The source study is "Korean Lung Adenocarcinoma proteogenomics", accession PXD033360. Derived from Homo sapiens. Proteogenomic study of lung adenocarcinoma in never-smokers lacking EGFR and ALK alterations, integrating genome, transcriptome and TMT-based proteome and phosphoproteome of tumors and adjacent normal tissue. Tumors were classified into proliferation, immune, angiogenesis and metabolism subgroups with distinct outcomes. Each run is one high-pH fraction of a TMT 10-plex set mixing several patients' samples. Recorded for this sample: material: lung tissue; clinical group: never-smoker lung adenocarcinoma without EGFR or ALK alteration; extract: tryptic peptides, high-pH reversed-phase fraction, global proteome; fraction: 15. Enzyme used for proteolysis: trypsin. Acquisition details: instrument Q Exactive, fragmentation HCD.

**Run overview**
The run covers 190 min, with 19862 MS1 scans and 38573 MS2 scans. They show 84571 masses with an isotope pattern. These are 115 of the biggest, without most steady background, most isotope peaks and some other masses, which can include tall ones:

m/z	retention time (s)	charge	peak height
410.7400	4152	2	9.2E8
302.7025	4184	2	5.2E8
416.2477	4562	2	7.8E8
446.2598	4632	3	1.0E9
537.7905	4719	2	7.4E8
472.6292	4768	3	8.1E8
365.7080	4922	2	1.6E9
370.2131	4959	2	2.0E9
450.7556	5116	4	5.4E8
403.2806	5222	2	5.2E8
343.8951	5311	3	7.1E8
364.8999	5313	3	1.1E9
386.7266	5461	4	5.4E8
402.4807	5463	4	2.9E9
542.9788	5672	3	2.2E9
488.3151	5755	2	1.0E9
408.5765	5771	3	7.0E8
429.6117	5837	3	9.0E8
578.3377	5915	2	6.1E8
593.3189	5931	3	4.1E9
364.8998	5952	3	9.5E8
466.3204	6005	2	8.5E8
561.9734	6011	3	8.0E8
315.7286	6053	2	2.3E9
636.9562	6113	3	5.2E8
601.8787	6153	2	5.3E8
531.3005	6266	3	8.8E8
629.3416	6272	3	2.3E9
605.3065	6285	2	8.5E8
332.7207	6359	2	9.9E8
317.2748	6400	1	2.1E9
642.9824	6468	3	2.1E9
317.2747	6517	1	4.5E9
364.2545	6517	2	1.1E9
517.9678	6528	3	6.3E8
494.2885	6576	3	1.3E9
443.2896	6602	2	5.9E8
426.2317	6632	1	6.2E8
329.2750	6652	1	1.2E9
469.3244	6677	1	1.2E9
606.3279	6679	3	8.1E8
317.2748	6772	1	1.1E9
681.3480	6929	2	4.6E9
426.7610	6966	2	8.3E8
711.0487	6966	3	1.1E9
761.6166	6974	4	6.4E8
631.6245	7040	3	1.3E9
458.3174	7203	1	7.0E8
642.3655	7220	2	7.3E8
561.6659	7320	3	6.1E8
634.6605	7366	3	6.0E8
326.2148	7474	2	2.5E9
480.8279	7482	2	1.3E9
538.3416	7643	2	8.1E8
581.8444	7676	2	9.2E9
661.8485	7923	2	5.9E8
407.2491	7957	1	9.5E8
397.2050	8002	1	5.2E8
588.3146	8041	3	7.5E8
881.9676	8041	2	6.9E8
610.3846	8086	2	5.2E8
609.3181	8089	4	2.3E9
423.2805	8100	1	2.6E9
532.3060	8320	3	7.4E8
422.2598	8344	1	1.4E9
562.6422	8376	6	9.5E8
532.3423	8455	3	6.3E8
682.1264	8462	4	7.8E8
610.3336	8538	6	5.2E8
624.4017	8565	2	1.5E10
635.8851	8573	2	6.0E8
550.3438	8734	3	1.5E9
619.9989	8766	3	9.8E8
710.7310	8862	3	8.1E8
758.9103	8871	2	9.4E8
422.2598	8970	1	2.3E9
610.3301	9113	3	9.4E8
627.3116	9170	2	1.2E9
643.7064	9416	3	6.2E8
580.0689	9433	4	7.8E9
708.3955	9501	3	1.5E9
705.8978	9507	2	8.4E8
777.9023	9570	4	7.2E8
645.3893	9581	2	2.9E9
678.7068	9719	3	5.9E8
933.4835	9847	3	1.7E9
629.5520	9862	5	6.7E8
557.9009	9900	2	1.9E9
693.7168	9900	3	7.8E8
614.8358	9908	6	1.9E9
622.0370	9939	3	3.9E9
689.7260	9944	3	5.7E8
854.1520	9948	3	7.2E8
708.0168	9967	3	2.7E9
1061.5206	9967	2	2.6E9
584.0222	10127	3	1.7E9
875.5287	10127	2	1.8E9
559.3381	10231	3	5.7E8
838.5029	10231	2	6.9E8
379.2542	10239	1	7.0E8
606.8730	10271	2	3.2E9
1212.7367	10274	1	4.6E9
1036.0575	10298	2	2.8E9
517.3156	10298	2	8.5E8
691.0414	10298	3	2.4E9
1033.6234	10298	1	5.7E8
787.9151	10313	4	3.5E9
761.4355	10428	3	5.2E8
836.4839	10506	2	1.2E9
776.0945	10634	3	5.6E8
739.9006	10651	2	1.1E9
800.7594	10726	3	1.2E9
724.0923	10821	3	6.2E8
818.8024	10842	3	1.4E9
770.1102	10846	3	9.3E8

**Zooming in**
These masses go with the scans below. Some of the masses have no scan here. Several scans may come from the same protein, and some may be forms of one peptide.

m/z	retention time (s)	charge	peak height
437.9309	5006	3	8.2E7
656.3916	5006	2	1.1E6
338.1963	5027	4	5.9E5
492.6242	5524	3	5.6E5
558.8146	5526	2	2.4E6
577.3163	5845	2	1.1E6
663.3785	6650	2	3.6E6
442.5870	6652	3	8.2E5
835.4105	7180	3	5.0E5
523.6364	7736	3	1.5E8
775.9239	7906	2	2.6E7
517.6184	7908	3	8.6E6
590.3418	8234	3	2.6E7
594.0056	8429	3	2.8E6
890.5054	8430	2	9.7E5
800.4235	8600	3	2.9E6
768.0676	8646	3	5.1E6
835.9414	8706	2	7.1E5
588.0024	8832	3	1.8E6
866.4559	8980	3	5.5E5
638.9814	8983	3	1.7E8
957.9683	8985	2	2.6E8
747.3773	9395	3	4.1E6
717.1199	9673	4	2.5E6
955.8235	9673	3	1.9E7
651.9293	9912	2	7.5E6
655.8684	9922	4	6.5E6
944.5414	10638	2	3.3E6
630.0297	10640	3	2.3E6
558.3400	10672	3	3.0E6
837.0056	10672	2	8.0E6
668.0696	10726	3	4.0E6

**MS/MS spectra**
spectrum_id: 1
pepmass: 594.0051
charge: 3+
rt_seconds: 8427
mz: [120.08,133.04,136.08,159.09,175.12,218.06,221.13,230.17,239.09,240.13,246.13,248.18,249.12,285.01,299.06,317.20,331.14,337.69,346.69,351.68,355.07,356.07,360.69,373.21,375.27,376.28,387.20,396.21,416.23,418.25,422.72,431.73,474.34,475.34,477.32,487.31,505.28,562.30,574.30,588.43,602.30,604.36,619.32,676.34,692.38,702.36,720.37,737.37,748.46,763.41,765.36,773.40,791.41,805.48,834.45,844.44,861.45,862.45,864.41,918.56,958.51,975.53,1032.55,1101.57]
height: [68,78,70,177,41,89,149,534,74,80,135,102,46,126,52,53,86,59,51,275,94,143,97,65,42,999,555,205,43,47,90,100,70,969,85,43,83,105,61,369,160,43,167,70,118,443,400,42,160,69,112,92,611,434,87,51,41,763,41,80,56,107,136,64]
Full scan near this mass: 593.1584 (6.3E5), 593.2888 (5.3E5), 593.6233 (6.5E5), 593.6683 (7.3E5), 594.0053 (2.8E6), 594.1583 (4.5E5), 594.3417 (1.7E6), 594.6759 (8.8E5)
Marked peaks: y_1 (376.28), y_2 (475.34), y_3 (588.43), y_4 (748.46), y_5 (805.48), y_6 (918.56), b_1 (317.20), b_2 (418.25), b_3 (505.28), b_4 (562.30), b_5 (619.32), b_6 (720.37), b_7 (791.41), b_8 (862.45), b_9 (975.53), b_10 (1032.55), b_6-H2O (702.36), b_7-H2O (773.40), b_8-H2O (844.44), a_6 (692.38), a_7 (763.41), a_8 (834.45), int. GC(+57.02) (218.06), int. LGC(+57.02) (331.14), C(cam) immonium (133.04), intact tag (230.17)
Match: (+229.16)-STSGGTAALGC(+57.02)LVK(+229.16)
Est. probability: 99%

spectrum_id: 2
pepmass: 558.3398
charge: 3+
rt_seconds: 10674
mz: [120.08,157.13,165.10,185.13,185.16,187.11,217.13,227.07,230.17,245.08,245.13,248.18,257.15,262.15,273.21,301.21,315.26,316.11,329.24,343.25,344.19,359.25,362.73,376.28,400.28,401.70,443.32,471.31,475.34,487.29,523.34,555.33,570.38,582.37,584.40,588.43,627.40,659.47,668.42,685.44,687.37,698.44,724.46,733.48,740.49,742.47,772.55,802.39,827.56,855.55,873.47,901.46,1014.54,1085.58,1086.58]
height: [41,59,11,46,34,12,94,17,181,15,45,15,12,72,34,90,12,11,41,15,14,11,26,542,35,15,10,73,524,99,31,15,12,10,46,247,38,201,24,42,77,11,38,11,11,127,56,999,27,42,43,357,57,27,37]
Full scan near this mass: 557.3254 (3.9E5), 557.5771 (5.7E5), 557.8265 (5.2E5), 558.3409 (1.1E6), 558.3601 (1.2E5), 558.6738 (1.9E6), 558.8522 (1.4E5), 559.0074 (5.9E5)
Marked peaks: y_1 (376.28), y_2 (475.34), y_3 (588.43), y_4 (659.47), y_5 (772.55), b_1 (301.21), b_2 (487.29), b_4 (687.37), b_5 (802.39), b_6 (901.46), b_7 (1014.54), b_8 (1085.58), y_1-NH3 (359.25), a_1 (273.21), a_6 (873.47), int. LA-CO (157.13), int. LA (185.13), int. ED-H2O (227.07), int. ED (245.08), int. AED (316.11), intact tag (230.17), b_8 iso1 (1086.58)
Match: (+229.16)-AWAEDVLALVK(+229.16)
Est. probability: 99%

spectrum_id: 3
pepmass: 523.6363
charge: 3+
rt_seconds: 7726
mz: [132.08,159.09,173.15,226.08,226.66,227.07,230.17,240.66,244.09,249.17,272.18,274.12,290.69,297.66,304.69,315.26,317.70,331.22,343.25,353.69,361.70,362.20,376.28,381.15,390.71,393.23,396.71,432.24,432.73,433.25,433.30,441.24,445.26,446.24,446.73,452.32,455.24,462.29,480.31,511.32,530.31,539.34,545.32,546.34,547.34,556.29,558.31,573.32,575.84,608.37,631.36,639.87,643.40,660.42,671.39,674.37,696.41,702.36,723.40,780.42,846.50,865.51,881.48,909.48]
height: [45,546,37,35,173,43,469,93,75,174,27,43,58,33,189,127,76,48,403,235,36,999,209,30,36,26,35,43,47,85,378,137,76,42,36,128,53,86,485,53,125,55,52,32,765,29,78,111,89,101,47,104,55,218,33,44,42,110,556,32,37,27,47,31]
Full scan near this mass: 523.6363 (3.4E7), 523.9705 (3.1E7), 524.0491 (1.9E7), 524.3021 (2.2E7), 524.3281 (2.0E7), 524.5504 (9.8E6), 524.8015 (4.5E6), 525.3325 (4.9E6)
Marked peaks: y_1 (376.28), y_2 (433.30), y_3 (547.34), y_4 (660.42), y_5 (846.50), b_1 (343.25), b_2 (480.31), b_2^2+ (240.66), b_3 (608.37), b_3^2+ (304.69), b_4 (723.40), b_4^2+ (362.20), b_5 (909.48), b_5^2+ (455.24), y_3-NH3 (530.31), y_4-NH3 (643.40), b_4-NH3^2+ (353.69), b_5-H2O^2+ (446.24), b_5-NH3^2+ (446.73), a_1 (315.26), a_2 (452.32), a_5 (881.48), int. QD (244.09), int. HQD (381.15), W immonium (159.09), intact tag (230.17)
Match: (+229.16)-LHQDWLNGK(+229.16)
Est. probability: 99%

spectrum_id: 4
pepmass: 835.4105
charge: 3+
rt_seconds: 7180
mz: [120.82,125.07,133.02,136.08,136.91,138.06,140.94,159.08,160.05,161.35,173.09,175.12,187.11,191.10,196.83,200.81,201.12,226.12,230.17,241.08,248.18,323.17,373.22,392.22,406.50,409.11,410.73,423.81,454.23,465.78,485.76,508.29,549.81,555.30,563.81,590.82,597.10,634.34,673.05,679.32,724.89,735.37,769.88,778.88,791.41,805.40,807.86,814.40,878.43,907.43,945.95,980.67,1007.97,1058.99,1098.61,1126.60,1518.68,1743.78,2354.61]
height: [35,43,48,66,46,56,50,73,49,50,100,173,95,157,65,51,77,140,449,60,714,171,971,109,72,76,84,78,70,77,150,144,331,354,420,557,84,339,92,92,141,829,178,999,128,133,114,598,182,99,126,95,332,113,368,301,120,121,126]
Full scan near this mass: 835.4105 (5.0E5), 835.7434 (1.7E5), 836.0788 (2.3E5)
Marked peaks: -
Match: not identified

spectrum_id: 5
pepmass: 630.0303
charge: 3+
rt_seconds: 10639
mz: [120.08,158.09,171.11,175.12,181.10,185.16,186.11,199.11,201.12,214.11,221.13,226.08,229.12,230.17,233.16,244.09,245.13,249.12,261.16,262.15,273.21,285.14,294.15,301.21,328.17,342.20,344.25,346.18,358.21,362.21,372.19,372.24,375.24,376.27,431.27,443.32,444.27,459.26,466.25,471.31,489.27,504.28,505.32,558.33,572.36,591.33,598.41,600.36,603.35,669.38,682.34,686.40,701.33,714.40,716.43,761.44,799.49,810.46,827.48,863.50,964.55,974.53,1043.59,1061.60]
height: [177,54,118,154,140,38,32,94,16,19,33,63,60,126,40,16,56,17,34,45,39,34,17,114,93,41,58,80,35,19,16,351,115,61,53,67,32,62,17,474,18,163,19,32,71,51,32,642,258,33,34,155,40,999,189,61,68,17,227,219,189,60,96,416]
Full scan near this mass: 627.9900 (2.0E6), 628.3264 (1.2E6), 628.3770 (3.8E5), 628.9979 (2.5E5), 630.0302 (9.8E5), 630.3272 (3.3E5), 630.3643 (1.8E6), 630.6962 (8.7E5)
Marked peaks: y_1 (175.12), y_2 (262.15), y_3 (375.24), y_4 (504.28), y_5 (603.35), y_6 (716.43), y_7 (863.50), y_8 (964.55), y_9 (1061.60), b_1 (301.21), b_2 (372.24), b_3 (471.31), b_4 (600.36), b_5 (714.40), b_6 (827.48), y_1-NH3 (158.09), y_2-NH3 (245.13), y_3-NH3 (358.21), y_9-H2O (1043.59), b_6-NH3 (810.46), a_1 (273.21), a_2 (344.25), a_3 (443.32), a_4 (572.36), a_5 (686.40), a_6 (799.49), int. AV (171.11), int. PT-H2O (181.10), int. PT (199.11), int. LS (201.12), int. TF-CO (221.13), int. EN-H2O (226.08), int. VE (229.12), int. FL-CO (233.16), int. EN (244.09), int. TF (249.12), int. FL (261.16), int. PTF-H2O (328.17), int. LVE (342.20), int. PTF (346.18), int. TFL (362.21), int. LPTF (459.26), int. FLVE (489.27), int. PTFLV (558.33), F immonium (120.08), intact tag (230.17)
Match: (+229.16)-AAVENLPTFLVELSR
Est. probability: 99%

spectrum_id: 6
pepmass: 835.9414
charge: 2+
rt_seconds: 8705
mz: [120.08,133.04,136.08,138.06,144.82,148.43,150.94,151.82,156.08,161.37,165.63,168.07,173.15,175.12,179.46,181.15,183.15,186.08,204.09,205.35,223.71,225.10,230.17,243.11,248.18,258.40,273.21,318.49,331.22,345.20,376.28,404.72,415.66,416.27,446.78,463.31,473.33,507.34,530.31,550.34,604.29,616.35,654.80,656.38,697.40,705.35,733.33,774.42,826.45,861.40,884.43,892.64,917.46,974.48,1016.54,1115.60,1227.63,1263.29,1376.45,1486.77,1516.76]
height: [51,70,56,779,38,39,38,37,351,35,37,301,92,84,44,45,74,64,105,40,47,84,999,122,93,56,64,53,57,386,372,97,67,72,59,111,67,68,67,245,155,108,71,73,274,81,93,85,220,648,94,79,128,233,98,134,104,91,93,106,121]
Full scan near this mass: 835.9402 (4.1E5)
Marked peaks: y_1 (376.28), y_2 (463.31), y_3 (550.34), y_4 (697.40), y_8 (1227.63), b_1 (345.20), b_3 (604.29), b_4 (733.33), b_5 (861.40), b_6 (974.48), a_2 (416.27), a_4 (705.35), F immonium (120.08), C(cam) immonium (133.04), intact tag (230.17)
Match: (+229.16)-DVC(+57.02)EQIFSSK(+229.16)
Est. probability: 99%

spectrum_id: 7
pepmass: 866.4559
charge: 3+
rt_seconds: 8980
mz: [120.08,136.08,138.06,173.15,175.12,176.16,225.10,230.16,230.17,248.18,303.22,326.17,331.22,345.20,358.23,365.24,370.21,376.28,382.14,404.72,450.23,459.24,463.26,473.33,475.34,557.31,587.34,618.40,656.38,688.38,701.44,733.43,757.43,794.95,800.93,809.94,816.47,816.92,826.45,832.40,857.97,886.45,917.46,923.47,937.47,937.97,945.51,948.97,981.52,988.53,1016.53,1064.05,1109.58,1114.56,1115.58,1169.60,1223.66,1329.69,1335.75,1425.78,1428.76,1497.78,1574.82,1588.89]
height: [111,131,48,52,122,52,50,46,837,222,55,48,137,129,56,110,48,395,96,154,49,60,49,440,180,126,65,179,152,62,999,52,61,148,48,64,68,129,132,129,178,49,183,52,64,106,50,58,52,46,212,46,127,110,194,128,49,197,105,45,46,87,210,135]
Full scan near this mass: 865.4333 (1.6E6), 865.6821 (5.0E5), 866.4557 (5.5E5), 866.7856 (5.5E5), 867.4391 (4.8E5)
Marked peaks: y_1 (376.28), y_2 (475.34), y_4 (701.44), y_5 (816.47), y_6 (945.51), y_8 (1169.60), b_1 (331.22), b_3 (557.31), b_4 (656.38), b_5 (757.43), b_6 (917.46), b_7 (1016.53), b_8 (1115.58), b_10 (1329.69), b_11 (1428.76), b_15^2+ (948.97), b_12-H2O (1497.78), a_1 (303.22), a_7 (988.53), int. PEV (326.17), int. HED (382.14), intact tag (230.17)
Match: (+229.16)-TPEVTC(+57.02)VVVDVSHEDPEVK(+229.16)
Est. probability: 99%

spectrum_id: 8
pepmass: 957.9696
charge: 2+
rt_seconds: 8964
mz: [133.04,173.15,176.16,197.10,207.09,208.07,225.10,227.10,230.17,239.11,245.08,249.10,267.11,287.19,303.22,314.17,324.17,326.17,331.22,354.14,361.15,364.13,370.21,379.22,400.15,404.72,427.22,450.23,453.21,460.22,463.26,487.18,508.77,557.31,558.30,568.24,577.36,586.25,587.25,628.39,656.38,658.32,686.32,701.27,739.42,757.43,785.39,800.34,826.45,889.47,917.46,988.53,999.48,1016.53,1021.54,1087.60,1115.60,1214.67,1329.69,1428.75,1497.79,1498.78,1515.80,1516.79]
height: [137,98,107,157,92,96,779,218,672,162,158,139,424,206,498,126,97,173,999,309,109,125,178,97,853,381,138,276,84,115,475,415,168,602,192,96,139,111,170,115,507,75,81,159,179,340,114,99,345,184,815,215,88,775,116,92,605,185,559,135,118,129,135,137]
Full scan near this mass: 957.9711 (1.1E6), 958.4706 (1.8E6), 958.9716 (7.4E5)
Against scan 7, the neutral mass is about 682.42 Da lighter. Shared peaks include that scan's b_3, b_4, b_5, b_6, b_7, b_8, b_10 and b_11. Shifted by that mass: scan 7's y_8 to 487.18 (y_4 here).
Marked peaks: y_3 (400.15), y_4 (487.18), y_5 (586.25), y_6 (701.27), y_7 (800.34), b_1 (331.22), b_3 (557.31), b_4 (656.38), b_5 (757.43), b_6 (917.46), b_7 (1016.53), b_8 (1115.60), b_9 (1214.67), b_10 (1329.69), b_11 (1428.75), b_12 (1515.80), y_2-H2O (245.08), y_5-H2O (568.24), b_5-H2O (739.42), b_12-H2O (1497.79), a_1 (303.22), a_4 (628.39), a_6 (889.47), a_7 (988.53), a_8 (1087.60), int. SH-CO (197.10), int. SH-H2O (207.09), int. SH (225.10), int. PE (227.10), int. HE-CO (239.11), int. HE-H2O (249.10), int. HE (267.11), int. VVD (314.17), int. VSH (324.17), int. PEV (326.17), int. SHE (354.14), int. VTC(+57.02) (361.15), int. PEVT (427.22), int. VSHE (453.21), int. VTC(+57.02)V (460.22), int. PEVTC(+57.02) (587.25), int. PEVTC(+57.02)V (686.32), C(cam) immonium (133.04), intact tag (230.17), b_12-H2O iso1 (1498.78), b_12 iso1 (1516.79)
Match: (+229.16)-TPEVTC(+57.02)VVVDVSHED
Est. probability: 99%

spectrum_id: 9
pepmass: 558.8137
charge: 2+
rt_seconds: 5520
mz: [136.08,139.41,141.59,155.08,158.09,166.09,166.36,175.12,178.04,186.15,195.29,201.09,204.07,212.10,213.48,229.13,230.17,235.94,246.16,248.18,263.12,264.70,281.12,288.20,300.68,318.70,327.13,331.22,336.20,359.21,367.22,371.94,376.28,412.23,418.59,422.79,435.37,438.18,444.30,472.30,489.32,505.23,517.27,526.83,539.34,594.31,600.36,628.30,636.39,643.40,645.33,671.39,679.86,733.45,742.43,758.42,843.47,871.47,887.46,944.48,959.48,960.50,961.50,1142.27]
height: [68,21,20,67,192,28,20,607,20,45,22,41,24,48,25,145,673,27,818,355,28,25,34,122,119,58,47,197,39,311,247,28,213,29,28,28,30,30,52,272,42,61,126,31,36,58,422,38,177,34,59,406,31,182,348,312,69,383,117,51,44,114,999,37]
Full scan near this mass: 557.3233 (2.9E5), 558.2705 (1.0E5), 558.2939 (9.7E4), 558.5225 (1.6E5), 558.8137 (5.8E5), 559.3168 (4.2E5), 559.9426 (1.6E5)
Marked peaks: y_1 (175.12), y_2 (246.16), y_5 (517.27), y_6 (645.33), y_7 (758.42), b_1 (359.21), b_2 (472.30), b_3 (600.36), b_4 (671.39), b_5 (742.43), b_6 (871.47), y_1-NH3 (158.09), y_2-NH3 (229.13), y_6-NH3 (628.30), a_1 (331.22), a_2 (444.30), a_4 (643.40), a_6 (843.47), int. AQ(+0.98) (201.09), intact tag (230.17)
Match: (+229.16)-ELQAAQ(+0.98)AR
Est. probability: 99%

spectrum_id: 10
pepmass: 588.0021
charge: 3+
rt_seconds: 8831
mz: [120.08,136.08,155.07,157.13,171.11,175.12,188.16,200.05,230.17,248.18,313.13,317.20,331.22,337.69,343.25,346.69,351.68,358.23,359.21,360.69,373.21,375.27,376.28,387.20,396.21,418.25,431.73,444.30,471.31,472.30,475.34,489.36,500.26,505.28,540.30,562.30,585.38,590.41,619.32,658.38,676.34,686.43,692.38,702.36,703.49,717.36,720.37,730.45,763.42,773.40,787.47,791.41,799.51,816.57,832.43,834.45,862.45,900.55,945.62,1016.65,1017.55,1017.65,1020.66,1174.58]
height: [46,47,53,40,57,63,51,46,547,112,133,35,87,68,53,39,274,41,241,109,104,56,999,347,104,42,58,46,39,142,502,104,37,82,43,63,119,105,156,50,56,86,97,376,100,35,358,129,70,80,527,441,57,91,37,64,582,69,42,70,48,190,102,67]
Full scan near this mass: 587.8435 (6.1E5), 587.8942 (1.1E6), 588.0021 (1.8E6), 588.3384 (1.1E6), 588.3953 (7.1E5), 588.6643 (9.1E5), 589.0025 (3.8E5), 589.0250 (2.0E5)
Marked peaks: -
Match: not identified

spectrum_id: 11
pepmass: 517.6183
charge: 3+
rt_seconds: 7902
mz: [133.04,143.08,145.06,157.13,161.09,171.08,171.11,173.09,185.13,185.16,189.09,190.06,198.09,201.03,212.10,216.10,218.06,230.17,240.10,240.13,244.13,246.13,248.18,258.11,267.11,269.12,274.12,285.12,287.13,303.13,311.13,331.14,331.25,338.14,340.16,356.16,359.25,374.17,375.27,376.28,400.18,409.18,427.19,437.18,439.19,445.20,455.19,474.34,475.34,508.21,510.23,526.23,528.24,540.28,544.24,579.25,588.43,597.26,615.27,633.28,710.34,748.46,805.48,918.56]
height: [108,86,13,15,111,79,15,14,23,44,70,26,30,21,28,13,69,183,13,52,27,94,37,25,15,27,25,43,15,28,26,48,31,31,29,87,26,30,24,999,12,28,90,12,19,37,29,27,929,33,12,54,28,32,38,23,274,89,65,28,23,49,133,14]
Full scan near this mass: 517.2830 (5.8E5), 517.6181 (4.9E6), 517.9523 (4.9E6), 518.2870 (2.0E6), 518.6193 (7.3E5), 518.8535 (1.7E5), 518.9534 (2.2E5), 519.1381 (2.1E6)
Compared with scan 1, the neutral mass is about 229.16 Da lighter. Shared peaks include scan 1's y_1, y_2, y_3, y_4, y_5 and y_6. Shifted by that mass: scan 1's b_2 to 189.09, b_8 to 633.28.
Marked peaks: y_1 (376.28), y_2 (475.34), y_3 (588.43), y_4 (748.46), y_5 (805.48), y_6 (918.56), b_2 (189.09), b_8 (633.28), y_1-NH3 (359.25), b_2-H2O (171.08), b_3-H2O (258.11), b_7-H2O (544.24), b_8-H2O (615.27), a_2 (161.09), int. AA (143.08), int. SG (145.06), int. AL-CO (157.13), int. LG (171.11), int. TA (173.09), int. AL (185.13), int. GC(+57.02)-CO (190.06), int. GGT-H2O (198.09), int. GGT (216.10), int. GC(+57.02) (218.06), int. TAA (244.13), int. C(+57.02)L-CO (246.13), int. C(+57.02)L (274.12), int. GGTA (287.13), int. TSGG (303.13), int. LGC(+57.02) (331.14), C(cam) immonium (133.04), intact tag (230.17)
Match: STSGGTAALGC(+57.02)LVK(+229.16)
Est. probability: 99%

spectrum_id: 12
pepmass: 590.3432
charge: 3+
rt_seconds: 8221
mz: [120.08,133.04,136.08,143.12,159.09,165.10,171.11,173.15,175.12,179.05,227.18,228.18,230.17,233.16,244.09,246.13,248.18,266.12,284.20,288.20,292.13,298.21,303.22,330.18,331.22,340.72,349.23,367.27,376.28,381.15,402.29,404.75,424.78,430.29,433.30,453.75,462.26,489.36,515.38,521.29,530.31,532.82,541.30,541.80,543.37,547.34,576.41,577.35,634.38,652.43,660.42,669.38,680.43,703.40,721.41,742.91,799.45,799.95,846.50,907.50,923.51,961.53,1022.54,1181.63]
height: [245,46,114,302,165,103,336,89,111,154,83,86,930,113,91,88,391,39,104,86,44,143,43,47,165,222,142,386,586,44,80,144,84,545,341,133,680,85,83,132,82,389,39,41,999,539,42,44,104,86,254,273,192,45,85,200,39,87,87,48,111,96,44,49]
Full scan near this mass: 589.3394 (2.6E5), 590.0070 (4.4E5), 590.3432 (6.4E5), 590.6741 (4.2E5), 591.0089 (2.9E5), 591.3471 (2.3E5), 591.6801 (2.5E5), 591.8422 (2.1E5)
Against scan 3, the neutral mass is about 200.12 Da heavier. Shared peaks include that scan's y_1, y_2, y_3, y_4 and y_5. Shifted by that mass, divided by the ion's charge: that scan's b_1 to 543.37 (b_3 here), b_2 to 680.43 (b_4 here), b_2^2+ to 340.72 (b_4^2+ here), b_3^2+ to 404.75 (b_5^2+ here), b_4 to 923.51 (b_6 here).
Marked peaks: y_1 (376.28), y_2 (433.30), y_3 (547.34), y_4 (660.42), y_5 (846.50), y_6 (961.53), b_1 (331.22), b_2 (430.29), b_3 (543.37), b_4 (680.43), b_4^2+ (340.72), b_5^2+ (404.75), b_6 (923.51), b_6^2+ (462.26), y_3-NH3 (530.31), b_6-NH3^2+ (453.75), a_1 (303.22), a_2 (402.29), a_3 (515.38), a_4 (652.43), int. QD (244.09), int. HQ (266.12), int. HQD (381.15), W immonium (159.09), intact tag (230.17)
Match: (+229.16)-TVLHQDWLNGK(+229.16)
Est. probability: 99%

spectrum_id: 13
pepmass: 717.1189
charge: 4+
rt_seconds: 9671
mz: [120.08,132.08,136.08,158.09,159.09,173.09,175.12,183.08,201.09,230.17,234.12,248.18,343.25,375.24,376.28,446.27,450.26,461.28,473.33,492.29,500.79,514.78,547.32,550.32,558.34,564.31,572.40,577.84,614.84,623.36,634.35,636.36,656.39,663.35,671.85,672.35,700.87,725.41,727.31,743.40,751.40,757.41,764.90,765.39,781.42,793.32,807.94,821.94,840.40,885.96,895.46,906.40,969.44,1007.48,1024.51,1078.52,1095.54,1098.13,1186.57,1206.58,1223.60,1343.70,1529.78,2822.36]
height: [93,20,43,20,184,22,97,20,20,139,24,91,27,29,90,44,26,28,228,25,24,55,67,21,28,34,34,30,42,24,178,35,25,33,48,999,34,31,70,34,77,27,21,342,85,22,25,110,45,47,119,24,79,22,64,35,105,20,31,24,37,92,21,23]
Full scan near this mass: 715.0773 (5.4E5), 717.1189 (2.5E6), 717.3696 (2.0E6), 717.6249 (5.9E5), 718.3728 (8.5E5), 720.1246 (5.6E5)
Marked peaks: y_1 (175.12), y_3 (375.24), y_4 (446.27), y_5 (547.32), y_6 (634.35), y_7 (781.42), y_8 (895.46), y_9 (1024.51), y_10 (1095.54), y_11 (1223.60), b_1 (343.25), b_6^2+ (450.26), b_7^2+ (514.78), b_8^2+ (564.31), b_9^2+ (614.84), b_10 (1343.70), b_10^2+ (672.35), b_11 (1529.78), b_11^2+ (765.39), b_12^2+ (821.94), b_13^2+ (885.96), y_1-NH3 (158.09), y_9-NH3 (1007.48), y_10-NH3 (1078.52), y_11-NH3 (1206.58), b_4-NH3 (656.39), b_10-H2O^2+ (663.35), int. TA (173.09), int. AE-H2O (183.08), int. AE (201.09), F immonium (120.08), W immonium (159.09), intact tag (230.17)
Match: (+229.16)-LSSRPEEVTDWLQAENFSTATVR
Est. probability: 99%

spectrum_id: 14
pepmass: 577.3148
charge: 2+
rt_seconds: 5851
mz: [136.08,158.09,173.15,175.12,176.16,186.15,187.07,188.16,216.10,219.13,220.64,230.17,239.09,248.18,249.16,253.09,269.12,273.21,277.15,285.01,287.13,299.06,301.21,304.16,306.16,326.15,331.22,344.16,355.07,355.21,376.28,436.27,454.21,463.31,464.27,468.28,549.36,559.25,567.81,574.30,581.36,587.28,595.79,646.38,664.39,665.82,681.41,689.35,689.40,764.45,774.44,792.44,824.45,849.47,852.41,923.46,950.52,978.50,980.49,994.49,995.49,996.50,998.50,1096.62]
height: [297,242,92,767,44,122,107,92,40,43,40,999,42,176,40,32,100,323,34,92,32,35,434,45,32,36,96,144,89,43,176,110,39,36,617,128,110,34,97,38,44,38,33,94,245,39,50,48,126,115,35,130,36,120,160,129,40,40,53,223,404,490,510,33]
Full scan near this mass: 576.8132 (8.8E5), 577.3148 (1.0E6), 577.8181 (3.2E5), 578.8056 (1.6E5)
Marked peaks: y_1 (175.12), y_2 (304.16), y_6 (689.35), y_7 (852.41), b_1 (301.21), b_2 (464.27), b_4 (664.39), b_5 (792.44), b_6 (849.47), b_7 (978.50), y_1-NH3 (158.09), y_2-NH3 (287.13), y_3-NH3 (344.16), y_5-NH3 (559.25), b_4-H2O (646.38), b_5-H2O (774.44), a_1 (273.21), a_2 (436.27), a_3 (549.36), a_5 (764.45), precursor-H2O^2+ (567.81), int. GE (187.07), int. SQ (216.10), int. YL-CO (249.16), int. YL (277.15), Y immonium (136.08), intact tag (230.17)
Match: (+229.16)-AYLSQGER selected as M+1
Est. probability: 99%

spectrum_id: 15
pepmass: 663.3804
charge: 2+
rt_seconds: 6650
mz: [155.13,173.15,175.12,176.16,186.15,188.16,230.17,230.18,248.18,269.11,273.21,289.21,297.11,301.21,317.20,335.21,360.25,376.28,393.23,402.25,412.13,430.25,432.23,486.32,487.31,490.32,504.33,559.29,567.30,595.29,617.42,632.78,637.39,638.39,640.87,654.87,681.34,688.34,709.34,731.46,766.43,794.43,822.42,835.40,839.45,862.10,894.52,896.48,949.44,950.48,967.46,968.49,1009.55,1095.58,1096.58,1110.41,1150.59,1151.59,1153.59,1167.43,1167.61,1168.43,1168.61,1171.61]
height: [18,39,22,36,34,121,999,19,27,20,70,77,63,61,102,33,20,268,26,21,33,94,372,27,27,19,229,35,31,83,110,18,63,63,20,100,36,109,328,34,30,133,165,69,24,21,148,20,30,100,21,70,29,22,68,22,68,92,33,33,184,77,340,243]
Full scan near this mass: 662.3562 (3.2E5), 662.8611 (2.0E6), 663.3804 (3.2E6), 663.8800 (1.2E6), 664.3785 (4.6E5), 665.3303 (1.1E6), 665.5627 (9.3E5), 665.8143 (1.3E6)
Marked peaks: y_1 (376.28), y_2 (504.33), y_3 (617.42), y_4 (731.46), y_5 (894.52), y_6 (1009.55), b_1 (317.20), b_2 (432.23), b_3 (595.29), b_4 (709.34), b_5 (822.42), b_6 (950.48), y_2-H2O (486.32), y_2-NH3 (487.31), a_1 (289.21), a_3 (567.30), a_4 (681.34), a_5 (794.43), precursor-NH3^2+ (654.87), intact tag (230.17)
Match: (+229.16)-SDYNIQK(+229.16)
Est. probability: 90%

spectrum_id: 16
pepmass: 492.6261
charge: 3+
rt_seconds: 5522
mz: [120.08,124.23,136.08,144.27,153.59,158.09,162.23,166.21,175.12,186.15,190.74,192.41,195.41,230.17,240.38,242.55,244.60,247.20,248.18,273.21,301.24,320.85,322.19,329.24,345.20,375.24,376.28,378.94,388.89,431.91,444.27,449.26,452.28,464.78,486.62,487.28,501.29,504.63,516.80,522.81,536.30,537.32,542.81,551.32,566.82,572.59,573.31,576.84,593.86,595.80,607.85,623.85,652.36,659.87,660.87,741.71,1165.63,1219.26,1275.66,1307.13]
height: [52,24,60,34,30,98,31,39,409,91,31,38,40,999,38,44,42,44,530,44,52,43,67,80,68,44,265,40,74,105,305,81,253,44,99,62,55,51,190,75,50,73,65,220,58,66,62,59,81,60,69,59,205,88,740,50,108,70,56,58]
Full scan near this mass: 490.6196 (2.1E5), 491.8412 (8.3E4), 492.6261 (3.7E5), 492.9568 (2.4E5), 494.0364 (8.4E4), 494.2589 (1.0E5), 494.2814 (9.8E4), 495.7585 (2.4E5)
Marked peaks: y_1 (175.12), y_3 (375.24), y_6^2+ (452.28), y_7^2+ (516.80), b_1 (329.24), b_2 (444.27), b_3 (573.31), b_6^2+ (551.32), b_7^2+ (607.85), y_1-NH3 (158.09), a_1 (301.24), precursor-H2O^3+ (486.62), intact tag (230.17)
Match: (+229.16)-VDENGK(+229.16)ISR
Est. probability: 65%

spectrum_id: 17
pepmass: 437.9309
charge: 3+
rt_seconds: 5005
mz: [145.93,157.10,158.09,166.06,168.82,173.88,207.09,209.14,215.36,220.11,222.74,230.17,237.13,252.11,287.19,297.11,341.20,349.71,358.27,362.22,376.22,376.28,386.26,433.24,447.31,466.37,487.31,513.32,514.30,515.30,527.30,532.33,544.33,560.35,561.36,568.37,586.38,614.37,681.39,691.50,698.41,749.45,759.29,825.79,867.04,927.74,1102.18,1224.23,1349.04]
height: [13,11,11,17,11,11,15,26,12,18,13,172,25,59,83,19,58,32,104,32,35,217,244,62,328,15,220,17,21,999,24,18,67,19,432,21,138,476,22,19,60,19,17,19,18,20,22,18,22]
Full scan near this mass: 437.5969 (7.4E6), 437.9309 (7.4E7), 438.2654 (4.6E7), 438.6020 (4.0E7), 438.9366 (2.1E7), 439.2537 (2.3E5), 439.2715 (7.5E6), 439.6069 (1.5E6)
Marked peaks: y_1 (376.28), y_2 (447.31), y_3 (561.36), y_4 (698.41), y_4^2+ (349.71), b_1 (287.19), b_2 (386.26), b_3 (515.30), b_4 (614.37), b_5^2+ (376.22), b_6^2+ (433.24), y_3-NH3 (544.33), y_4-NH3 (681.39), y_4-NH3^2+ (341.20), a_2 (358.27), a_3 (487.31), a_4 (586.38), int. VH-CO (209.14), int. VH (237.13), int. HN (252.11), intact tag (230.17)
Match: (+229.16)-GVEVHNAK(+229.16)
Est. probability: 99%

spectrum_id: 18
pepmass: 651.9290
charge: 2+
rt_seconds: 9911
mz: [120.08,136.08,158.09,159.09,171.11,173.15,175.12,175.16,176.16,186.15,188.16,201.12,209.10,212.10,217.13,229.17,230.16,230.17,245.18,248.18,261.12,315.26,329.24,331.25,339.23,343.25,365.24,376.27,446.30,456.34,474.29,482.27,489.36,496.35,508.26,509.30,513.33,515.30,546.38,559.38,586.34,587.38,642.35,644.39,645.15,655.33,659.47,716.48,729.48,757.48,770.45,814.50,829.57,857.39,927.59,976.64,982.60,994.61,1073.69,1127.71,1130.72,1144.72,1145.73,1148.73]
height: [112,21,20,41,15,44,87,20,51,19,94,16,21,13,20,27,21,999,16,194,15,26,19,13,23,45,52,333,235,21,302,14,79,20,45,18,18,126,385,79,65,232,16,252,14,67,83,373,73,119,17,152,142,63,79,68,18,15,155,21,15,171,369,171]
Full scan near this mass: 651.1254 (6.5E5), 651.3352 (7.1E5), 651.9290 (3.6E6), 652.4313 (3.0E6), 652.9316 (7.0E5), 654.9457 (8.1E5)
Marked peaks: y_1 (376.27), y_2 (489.36), y_3 (546.38), y_4 (659.47), y_5 (716.48), y_6 (829.57), y_7 (976.64), b_2 (474.29), b_3 (587.38), b_4 (644.39), b_5 (757.48), b_6 (814.50), b_7 (927.59), a_2 (446.30), a_3 (559.38), a_5 (729.48), int. LG (171.11), F immonium (120.08), intact tag (230.17)
Match: (+229.16)-PFLGIGLK(+229.16)
Est. probability: 99%

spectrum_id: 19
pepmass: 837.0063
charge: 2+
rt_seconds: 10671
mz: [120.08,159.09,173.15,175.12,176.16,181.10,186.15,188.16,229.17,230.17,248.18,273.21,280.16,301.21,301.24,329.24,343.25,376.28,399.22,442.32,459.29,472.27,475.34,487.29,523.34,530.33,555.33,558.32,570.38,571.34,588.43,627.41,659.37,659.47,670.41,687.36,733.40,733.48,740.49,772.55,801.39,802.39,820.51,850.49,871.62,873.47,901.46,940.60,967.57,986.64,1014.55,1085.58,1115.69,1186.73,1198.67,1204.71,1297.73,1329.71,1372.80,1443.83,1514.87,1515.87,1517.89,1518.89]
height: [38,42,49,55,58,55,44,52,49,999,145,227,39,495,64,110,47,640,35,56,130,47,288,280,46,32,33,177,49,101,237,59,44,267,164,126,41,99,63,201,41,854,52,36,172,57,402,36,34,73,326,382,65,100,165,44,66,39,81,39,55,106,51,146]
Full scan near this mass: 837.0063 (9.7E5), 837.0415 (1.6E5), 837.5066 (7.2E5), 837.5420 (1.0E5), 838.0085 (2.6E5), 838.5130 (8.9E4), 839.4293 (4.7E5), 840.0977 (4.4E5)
Same neutral mass as scan 2, in a different charge state and at about the same time. Shared peaks include scan 2's b_6, b_7, b_8, y_1, y_2, y_3, y_4 and y_5.
Marked peaks: y_1 (376.28), y_2 (475.34), y_3 (588.43), y_4 (659.47), y_5 (772.55), y_6 (871.62), y_7 (986.64), y_8 (1115.69), y_9 (1186.73), y_10 (1372.80), b_1 (301.21), b_2 (487.29), b_3 (558.32), b_4 (687.36), b_5 (802.39), b_6 (901.46), b_7 (1014.55), b_8 (1085.58), b_9 (1198.67), b_10 (1297.73), a_1 (273.21), a_2 (459.29), a_3 (530.33), a_4 (659.37), a_6 (873.47), int. DVLA (399.22), W immonium (159.09), intact tag (230.17)
Match: (+229.16)-AWAEDVLALVK(+229.16)
Est. probability: 99%

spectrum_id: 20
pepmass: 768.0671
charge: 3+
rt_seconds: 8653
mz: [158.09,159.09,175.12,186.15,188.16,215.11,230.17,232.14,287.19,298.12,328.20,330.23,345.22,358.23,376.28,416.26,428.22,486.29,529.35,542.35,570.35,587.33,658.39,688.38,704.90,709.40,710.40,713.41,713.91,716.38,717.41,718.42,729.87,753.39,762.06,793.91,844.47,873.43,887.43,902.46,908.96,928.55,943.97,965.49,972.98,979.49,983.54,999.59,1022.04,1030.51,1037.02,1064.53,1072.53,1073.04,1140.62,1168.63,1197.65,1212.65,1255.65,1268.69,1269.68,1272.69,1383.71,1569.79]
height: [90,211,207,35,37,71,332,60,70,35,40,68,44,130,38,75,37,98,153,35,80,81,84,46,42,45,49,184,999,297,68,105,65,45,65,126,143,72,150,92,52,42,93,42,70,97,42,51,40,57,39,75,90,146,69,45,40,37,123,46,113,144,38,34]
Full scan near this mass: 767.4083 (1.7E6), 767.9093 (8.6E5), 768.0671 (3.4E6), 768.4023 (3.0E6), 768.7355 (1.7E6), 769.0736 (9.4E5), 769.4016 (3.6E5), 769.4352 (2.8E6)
Marked peaks: y_1 (175.12), y_2 (232.14), y_3 (345.22), y_4 (416.26), y_5 (529.35), y_6 (658.39), y_7 (844.47), y_11 (1272.69), y_13^2+ (793.91), y_15^2+ (908.96), y_16^2+ (972.98), b_1 (358.23), b_2 (486.29), b_3 (587.33), b_4 (716.38), b_5 (902.46), b_6 (1030.51), b_10^2+ (729.87), b_12^2+ (887.43), b_13^2+ (943.97), b_14^2+ (979.49), y_1-NH3 (158.09), y_2-NH3 (215.11), y_3-NH3 (328.20), y_8-NH3 (983.54), y_10-NH3 (1168.63), y_11-NH3 (1255.65), y_12-NH3 (1383.71), y_13-NH3 (1569.79), a_1 (330.23), a_4 (688.38), precursor-H2O^3+ (762.06), W immonium (159.09), intact tag (230.17)
Match: (+229.16)-QQTEWQSGQRWELALGR
Est. probability: 99%

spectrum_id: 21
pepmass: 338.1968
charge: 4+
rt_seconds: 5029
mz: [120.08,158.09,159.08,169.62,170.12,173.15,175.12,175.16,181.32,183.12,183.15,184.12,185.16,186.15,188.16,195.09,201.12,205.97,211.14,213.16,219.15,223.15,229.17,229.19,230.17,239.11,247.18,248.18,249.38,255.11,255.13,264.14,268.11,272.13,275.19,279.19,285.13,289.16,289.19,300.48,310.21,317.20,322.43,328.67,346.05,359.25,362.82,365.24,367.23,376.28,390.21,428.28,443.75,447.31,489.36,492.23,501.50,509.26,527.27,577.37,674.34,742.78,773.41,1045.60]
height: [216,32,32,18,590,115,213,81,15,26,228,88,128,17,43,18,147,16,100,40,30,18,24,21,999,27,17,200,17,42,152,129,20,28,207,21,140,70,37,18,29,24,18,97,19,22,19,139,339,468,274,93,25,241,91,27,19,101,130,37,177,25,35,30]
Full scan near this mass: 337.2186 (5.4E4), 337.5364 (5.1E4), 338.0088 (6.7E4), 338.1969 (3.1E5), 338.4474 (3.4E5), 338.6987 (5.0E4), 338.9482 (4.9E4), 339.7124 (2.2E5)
Marked peaks: y_1 (175.12), y_2 (289.16), y_3 (390.21), y_4 (527.27), y_4^2+ (264.14), y_5 (674.34), y_6 (773.41), y_7^2+ (443.75), b_1 (367.23), b_1^2+ (184.12), b_3 (577.37), b_3^2+ (289.19), y_1-NH3 (158.09), y_2-NH3 (272.13), y_4-H2O (509.26), y_4-H2O^2+ (255.13), y_5-H2O^2+ (328.67), int. PLV (310.21), F immonium (120.08), intact tag (230.17)
Match: (+229.16)-HPLVFHTNR
Est. probability: 99%

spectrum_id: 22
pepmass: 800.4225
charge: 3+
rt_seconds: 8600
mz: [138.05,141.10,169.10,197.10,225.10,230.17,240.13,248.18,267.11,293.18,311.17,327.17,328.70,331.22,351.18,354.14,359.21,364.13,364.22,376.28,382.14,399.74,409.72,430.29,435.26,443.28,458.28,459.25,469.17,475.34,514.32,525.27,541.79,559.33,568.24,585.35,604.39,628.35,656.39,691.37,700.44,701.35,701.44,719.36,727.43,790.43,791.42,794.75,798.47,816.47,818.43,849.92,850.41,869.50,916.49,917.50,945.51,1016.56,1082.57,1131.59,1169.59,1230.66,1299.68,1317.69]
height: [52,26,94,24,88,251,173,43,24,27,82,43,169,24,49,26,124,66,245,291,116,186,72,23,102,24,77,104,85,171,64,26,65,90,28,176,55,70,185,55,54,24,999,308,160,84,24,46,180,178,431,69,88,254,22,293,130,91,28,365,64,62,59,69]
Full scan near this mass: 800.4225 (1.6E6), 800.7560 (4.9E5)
Against scan 7, this peptide measures about 198.10 Da lighter. Recurring here: that scan's y_1, y_2, y_4, y_5 and y_6. Moved by the same mass: scan 7's b_3 to 359.21 (b_1 here), b_4 to 458.28 (b_2 here), b_5 to 559.33 (b_3 here), b_6 to 719.36 (b_4 here), b_7 to 818.43 (b_5 here).
Marked peaks: y_1 (376.28), y_2 (475.34), y_3 (604.39), y_4 (701.44), y_5 (816.47), y_6 (945.51), y_7 (1082.57), y_7^2+ (541.79), y_12^2+ (791.42), b_1 (359.21), b_2 (458.28), b_3 (559.33), b_4 (719.36), b_5 (818.43), b_6 (917.50), b_7 (1016.56), b_8 (1131.59), b_9 (1230.66), b_10 (1317.69), b_13^2+ (849.92), b_4-H2O (701.35), b_10-H2O (1299.68), a_1 (331.22), a_2 (430.29), a_4 (691.37), a_5 (790.43), precursor-NH3^3+ (794.75), int. SH-CO (197.10), int. SH (225.10), int. HE (267.11), int. SHE (354.14), int. HED-H2O (364.13), int. HED (382.14), int. SHED (469.17), intact tag (230.17), b_13^2+ iso1 (850.41)
Match: (+229.16)-EVTC(+57.02)VVVDVSHEDPEVK(+229.16)
Est. probability: 99%

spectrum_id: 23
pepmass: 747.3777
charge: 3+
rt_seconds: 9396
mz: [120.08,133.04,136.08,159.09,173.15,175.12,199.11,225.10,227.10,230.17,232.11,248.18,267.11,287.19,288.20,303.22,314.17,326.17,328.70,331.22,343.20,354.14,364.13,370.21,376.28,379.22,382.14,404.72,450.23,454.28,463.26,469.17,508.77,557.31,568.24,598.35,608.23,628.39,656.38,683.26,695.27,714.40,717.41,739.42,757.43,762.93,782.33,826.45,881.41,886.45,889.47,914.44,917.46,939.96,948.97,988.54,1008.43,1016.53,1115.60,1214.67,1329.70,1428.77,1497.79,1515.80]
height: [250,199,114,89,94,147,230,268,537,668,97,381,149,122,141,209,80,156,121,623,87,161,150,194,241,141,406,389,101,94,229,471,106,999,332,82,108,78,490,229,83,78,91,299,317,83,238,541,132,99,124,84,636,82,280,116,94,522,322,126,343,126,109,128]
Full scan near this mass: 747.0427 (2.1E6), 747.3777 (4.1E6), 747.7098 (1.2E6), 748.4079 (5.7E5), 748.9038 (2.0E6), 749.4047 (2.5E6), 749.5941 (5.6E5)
Compared with scan 8, the neutral mass is about 325.19 Da heavier. Recurring here: that scan's b_5, b_6, b_7, b_8, b_9, b_10, b_11 and b_12.
Marked peaks: b_1 (331.22), b_3 (557.31), b_4 (656.38), b_5 (757.43), b_6 (917.46), b_7 (1016.53), b_8 (1115.60), b_9 (1214.67), b_10 (1329.70), b_11 (1428.77), b_12 (1515.80), b_15^2+ (948.97), y_3-H2O (326.17), y_9-H2O (1008.43), b_5-H2O (739.42), b_12-H2O (1497.79), b_15-H2O^2+ (939.96), a_1 (303.22), a_4 (628.39), a_6 (889.47), a_7 (988.54), int. VVD (314.17), int. SHE (354.14), int. HED-H2O (364.13), int. HED (382.14), int. SHED (469.17), C(cam) immonium (133.04), intact tag (230.17)
Match: (+229.16)-TPEVTC(+57.02)VVVDVSHEDPEV
Est. probability: 90%

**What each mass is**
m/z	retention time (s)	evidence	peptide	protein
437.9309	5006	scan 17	(+229.16)-GVEVHNAK(+229.16)	Immunoglobulin gamma-1 heavy chain (P0DOX5) (or a close relative)
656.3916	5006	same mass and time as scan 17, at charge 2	(+229.16)-GVEVHNAK(+229.16)	Immunoglobulin gamma-1 heavy chain (P0DOX5) (or a close relative)
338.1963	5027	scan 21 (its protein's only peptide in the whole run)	(+229.16)-HPLVFHTNR	RAN (rests on one peptide)
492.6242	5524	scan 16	(+229.16)-VDENGK(+229.16)ISR (uncertain)	RPS27A, if the peptide is right
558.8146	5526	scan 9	(+229.16)-ELQAAQ(+0.98)AR	APOE (or a close relative)
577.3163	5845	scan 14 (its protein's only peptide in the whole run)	(+229.16)-AYLSQGER selected as M+1	PLCB2 (rests on one peptide)
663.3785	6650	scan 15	(+229.16)-SDYNIQK(+229.16)	RPS27A (or a close relative)
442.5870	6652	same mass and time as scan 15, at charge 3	(+229.16)-SDYNIQK(+229.16)	RPS27A (or a close relative)
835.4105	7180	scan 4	unknown	-
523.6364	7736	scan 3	(+229.16)-LHQDWLNGK(+229.16)	Immunoglobulin gamma-1 heavy chain (P0DOX5) (or a close relative)
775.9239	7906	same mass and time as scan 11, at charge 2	STSGGTAALGC(+57.02)LVK(+229.16)	Immunoglobulin gamma-1 heavy chain (P0DOX5) (or a close relative)
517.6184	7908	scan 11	STSGGTAALGC(+57.02)LVK(+229.16)	Immunoglobulin gamma-1 heavy chain (P0DOX5) (or a close relative)
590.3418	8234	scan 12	(+229.16)-TVLHQDWLNGK(+229.16)	Immunoglobulin gamma-1 heavy chain (P0DOX5) (or a close relative)
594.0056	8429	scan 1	(+229.16)-STSGGTAALGC(+57.02)LVK(+229.16)	Immunoglobulin gamma-1 heavy chain (P0DOX5) (or a close relative)
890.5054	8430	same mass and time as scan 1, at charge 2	(+229.16)-STSGGTAALGC(+57.02)LVK(+229.16)	Immunoglobulin gamma-1 heavy chain (P0DOX5) (or a close relative)
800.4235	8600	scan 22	(+229.16)-EVTC(+57.02)VVVDVSHEDPEVK(+229.16)	Immunoglobulin gamma-1 heavy chain (P0DOX5) (or a close relative)
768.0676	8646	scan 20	(+229.16)-QQTEWQSGQRWELALGR	APOE
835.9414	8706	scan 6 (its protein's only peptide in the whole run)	(+229.16)-DVC(+57.02)EQIFSSK(+229.16)	RECK (rests on one peptide)
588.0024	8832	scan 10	unknown	-
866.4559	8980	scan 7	(+229.16)-TPEVTC(+57.02)VVVDVSHEDPEVK(+229.16)	Immunoglobulin gamma-1 heavy chain (P0DOX5) (or a close relative)
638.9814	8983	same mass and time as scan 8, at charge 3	(+229.16)-TPEVTC(+57.02)VVVDVSHED	Immunoglobulin gamma-1 heavy chain (P0DOX5) (or a close relative)
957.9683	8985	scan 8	(+229.16)-TPEVTC(+57.02)VVVDVSHED	Immunoglobulin gamma-1 heavy chain (P0DOX5) (or a close relative)
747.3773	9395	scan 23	(+229.16)-TPEVTC(+57.02)VVVDVSHEDPEV	Immunoglobulin gamma-1 heavy chain (P0DOX5) (or a close relative)
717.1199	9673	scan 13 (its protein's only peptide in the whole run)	(+229.16)-LSSRPEEVTDWLQAENFSTATVR	EPS8L3 (rests on one peptide)
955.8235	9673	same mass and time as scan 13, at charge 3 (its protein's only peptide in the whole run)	(+229.16)-LSSRPEEVTDWLQAENFSTATVR	EPS8L3 (rests on one peptide)
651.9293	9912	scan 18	(+229.16)-PFLGIGLK(+229.16)	KPNB1
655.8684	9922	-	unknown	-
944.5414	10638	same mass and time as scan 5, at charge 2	(+229.16)-AAVENLPTFLVELSR	KPNB1
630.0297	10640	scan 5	(+229.16)-AAVENLPTFLVELSR	KPNB1
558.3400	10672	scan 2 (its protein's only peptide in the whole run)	(+229.16)-AWAEDVLALVK(+229.16)	PLCB2 (rests on one peptide)
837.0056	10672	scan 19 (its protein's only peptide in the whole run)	(+229.16)-AWAEDVLALVK(+229.16)	PLCB2 (rests on one peptide)
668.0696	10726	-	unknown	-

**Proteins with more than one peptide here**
- Scans 1, 3, 7, 8, 11, 12, 17, 22 and 23: 8 peptides of Immunoglobulin gamma-1 heavy chain (P0DOX5). These scans cover residues 136-149, 258-276, 283-290 and 309-319 of its 449 residues. Each could also come from a close relative.
- Scans 2, 14 and 19: 2 peptides of 1-phosphatidylinositol 4,5-bisphosphate phosphodiesterase beta-2 (PLCB2, Q00722). These scans cover residues 15-22 and 125-135 of its 1185 residues.
- Scans 5 and 18: 2 peptides of Importin subunit beta-1 (KPNB1, Q14974). These scans cover residues 28-42 and 652-659 of its 876 residues.
- Scans 9 and 20: 2 peptides of Apolipoprotein E (APOE, P02649). These scans cover residues 34-50 and 114-121 of its 317 residues. 1 of the peptides could also come from a close relative.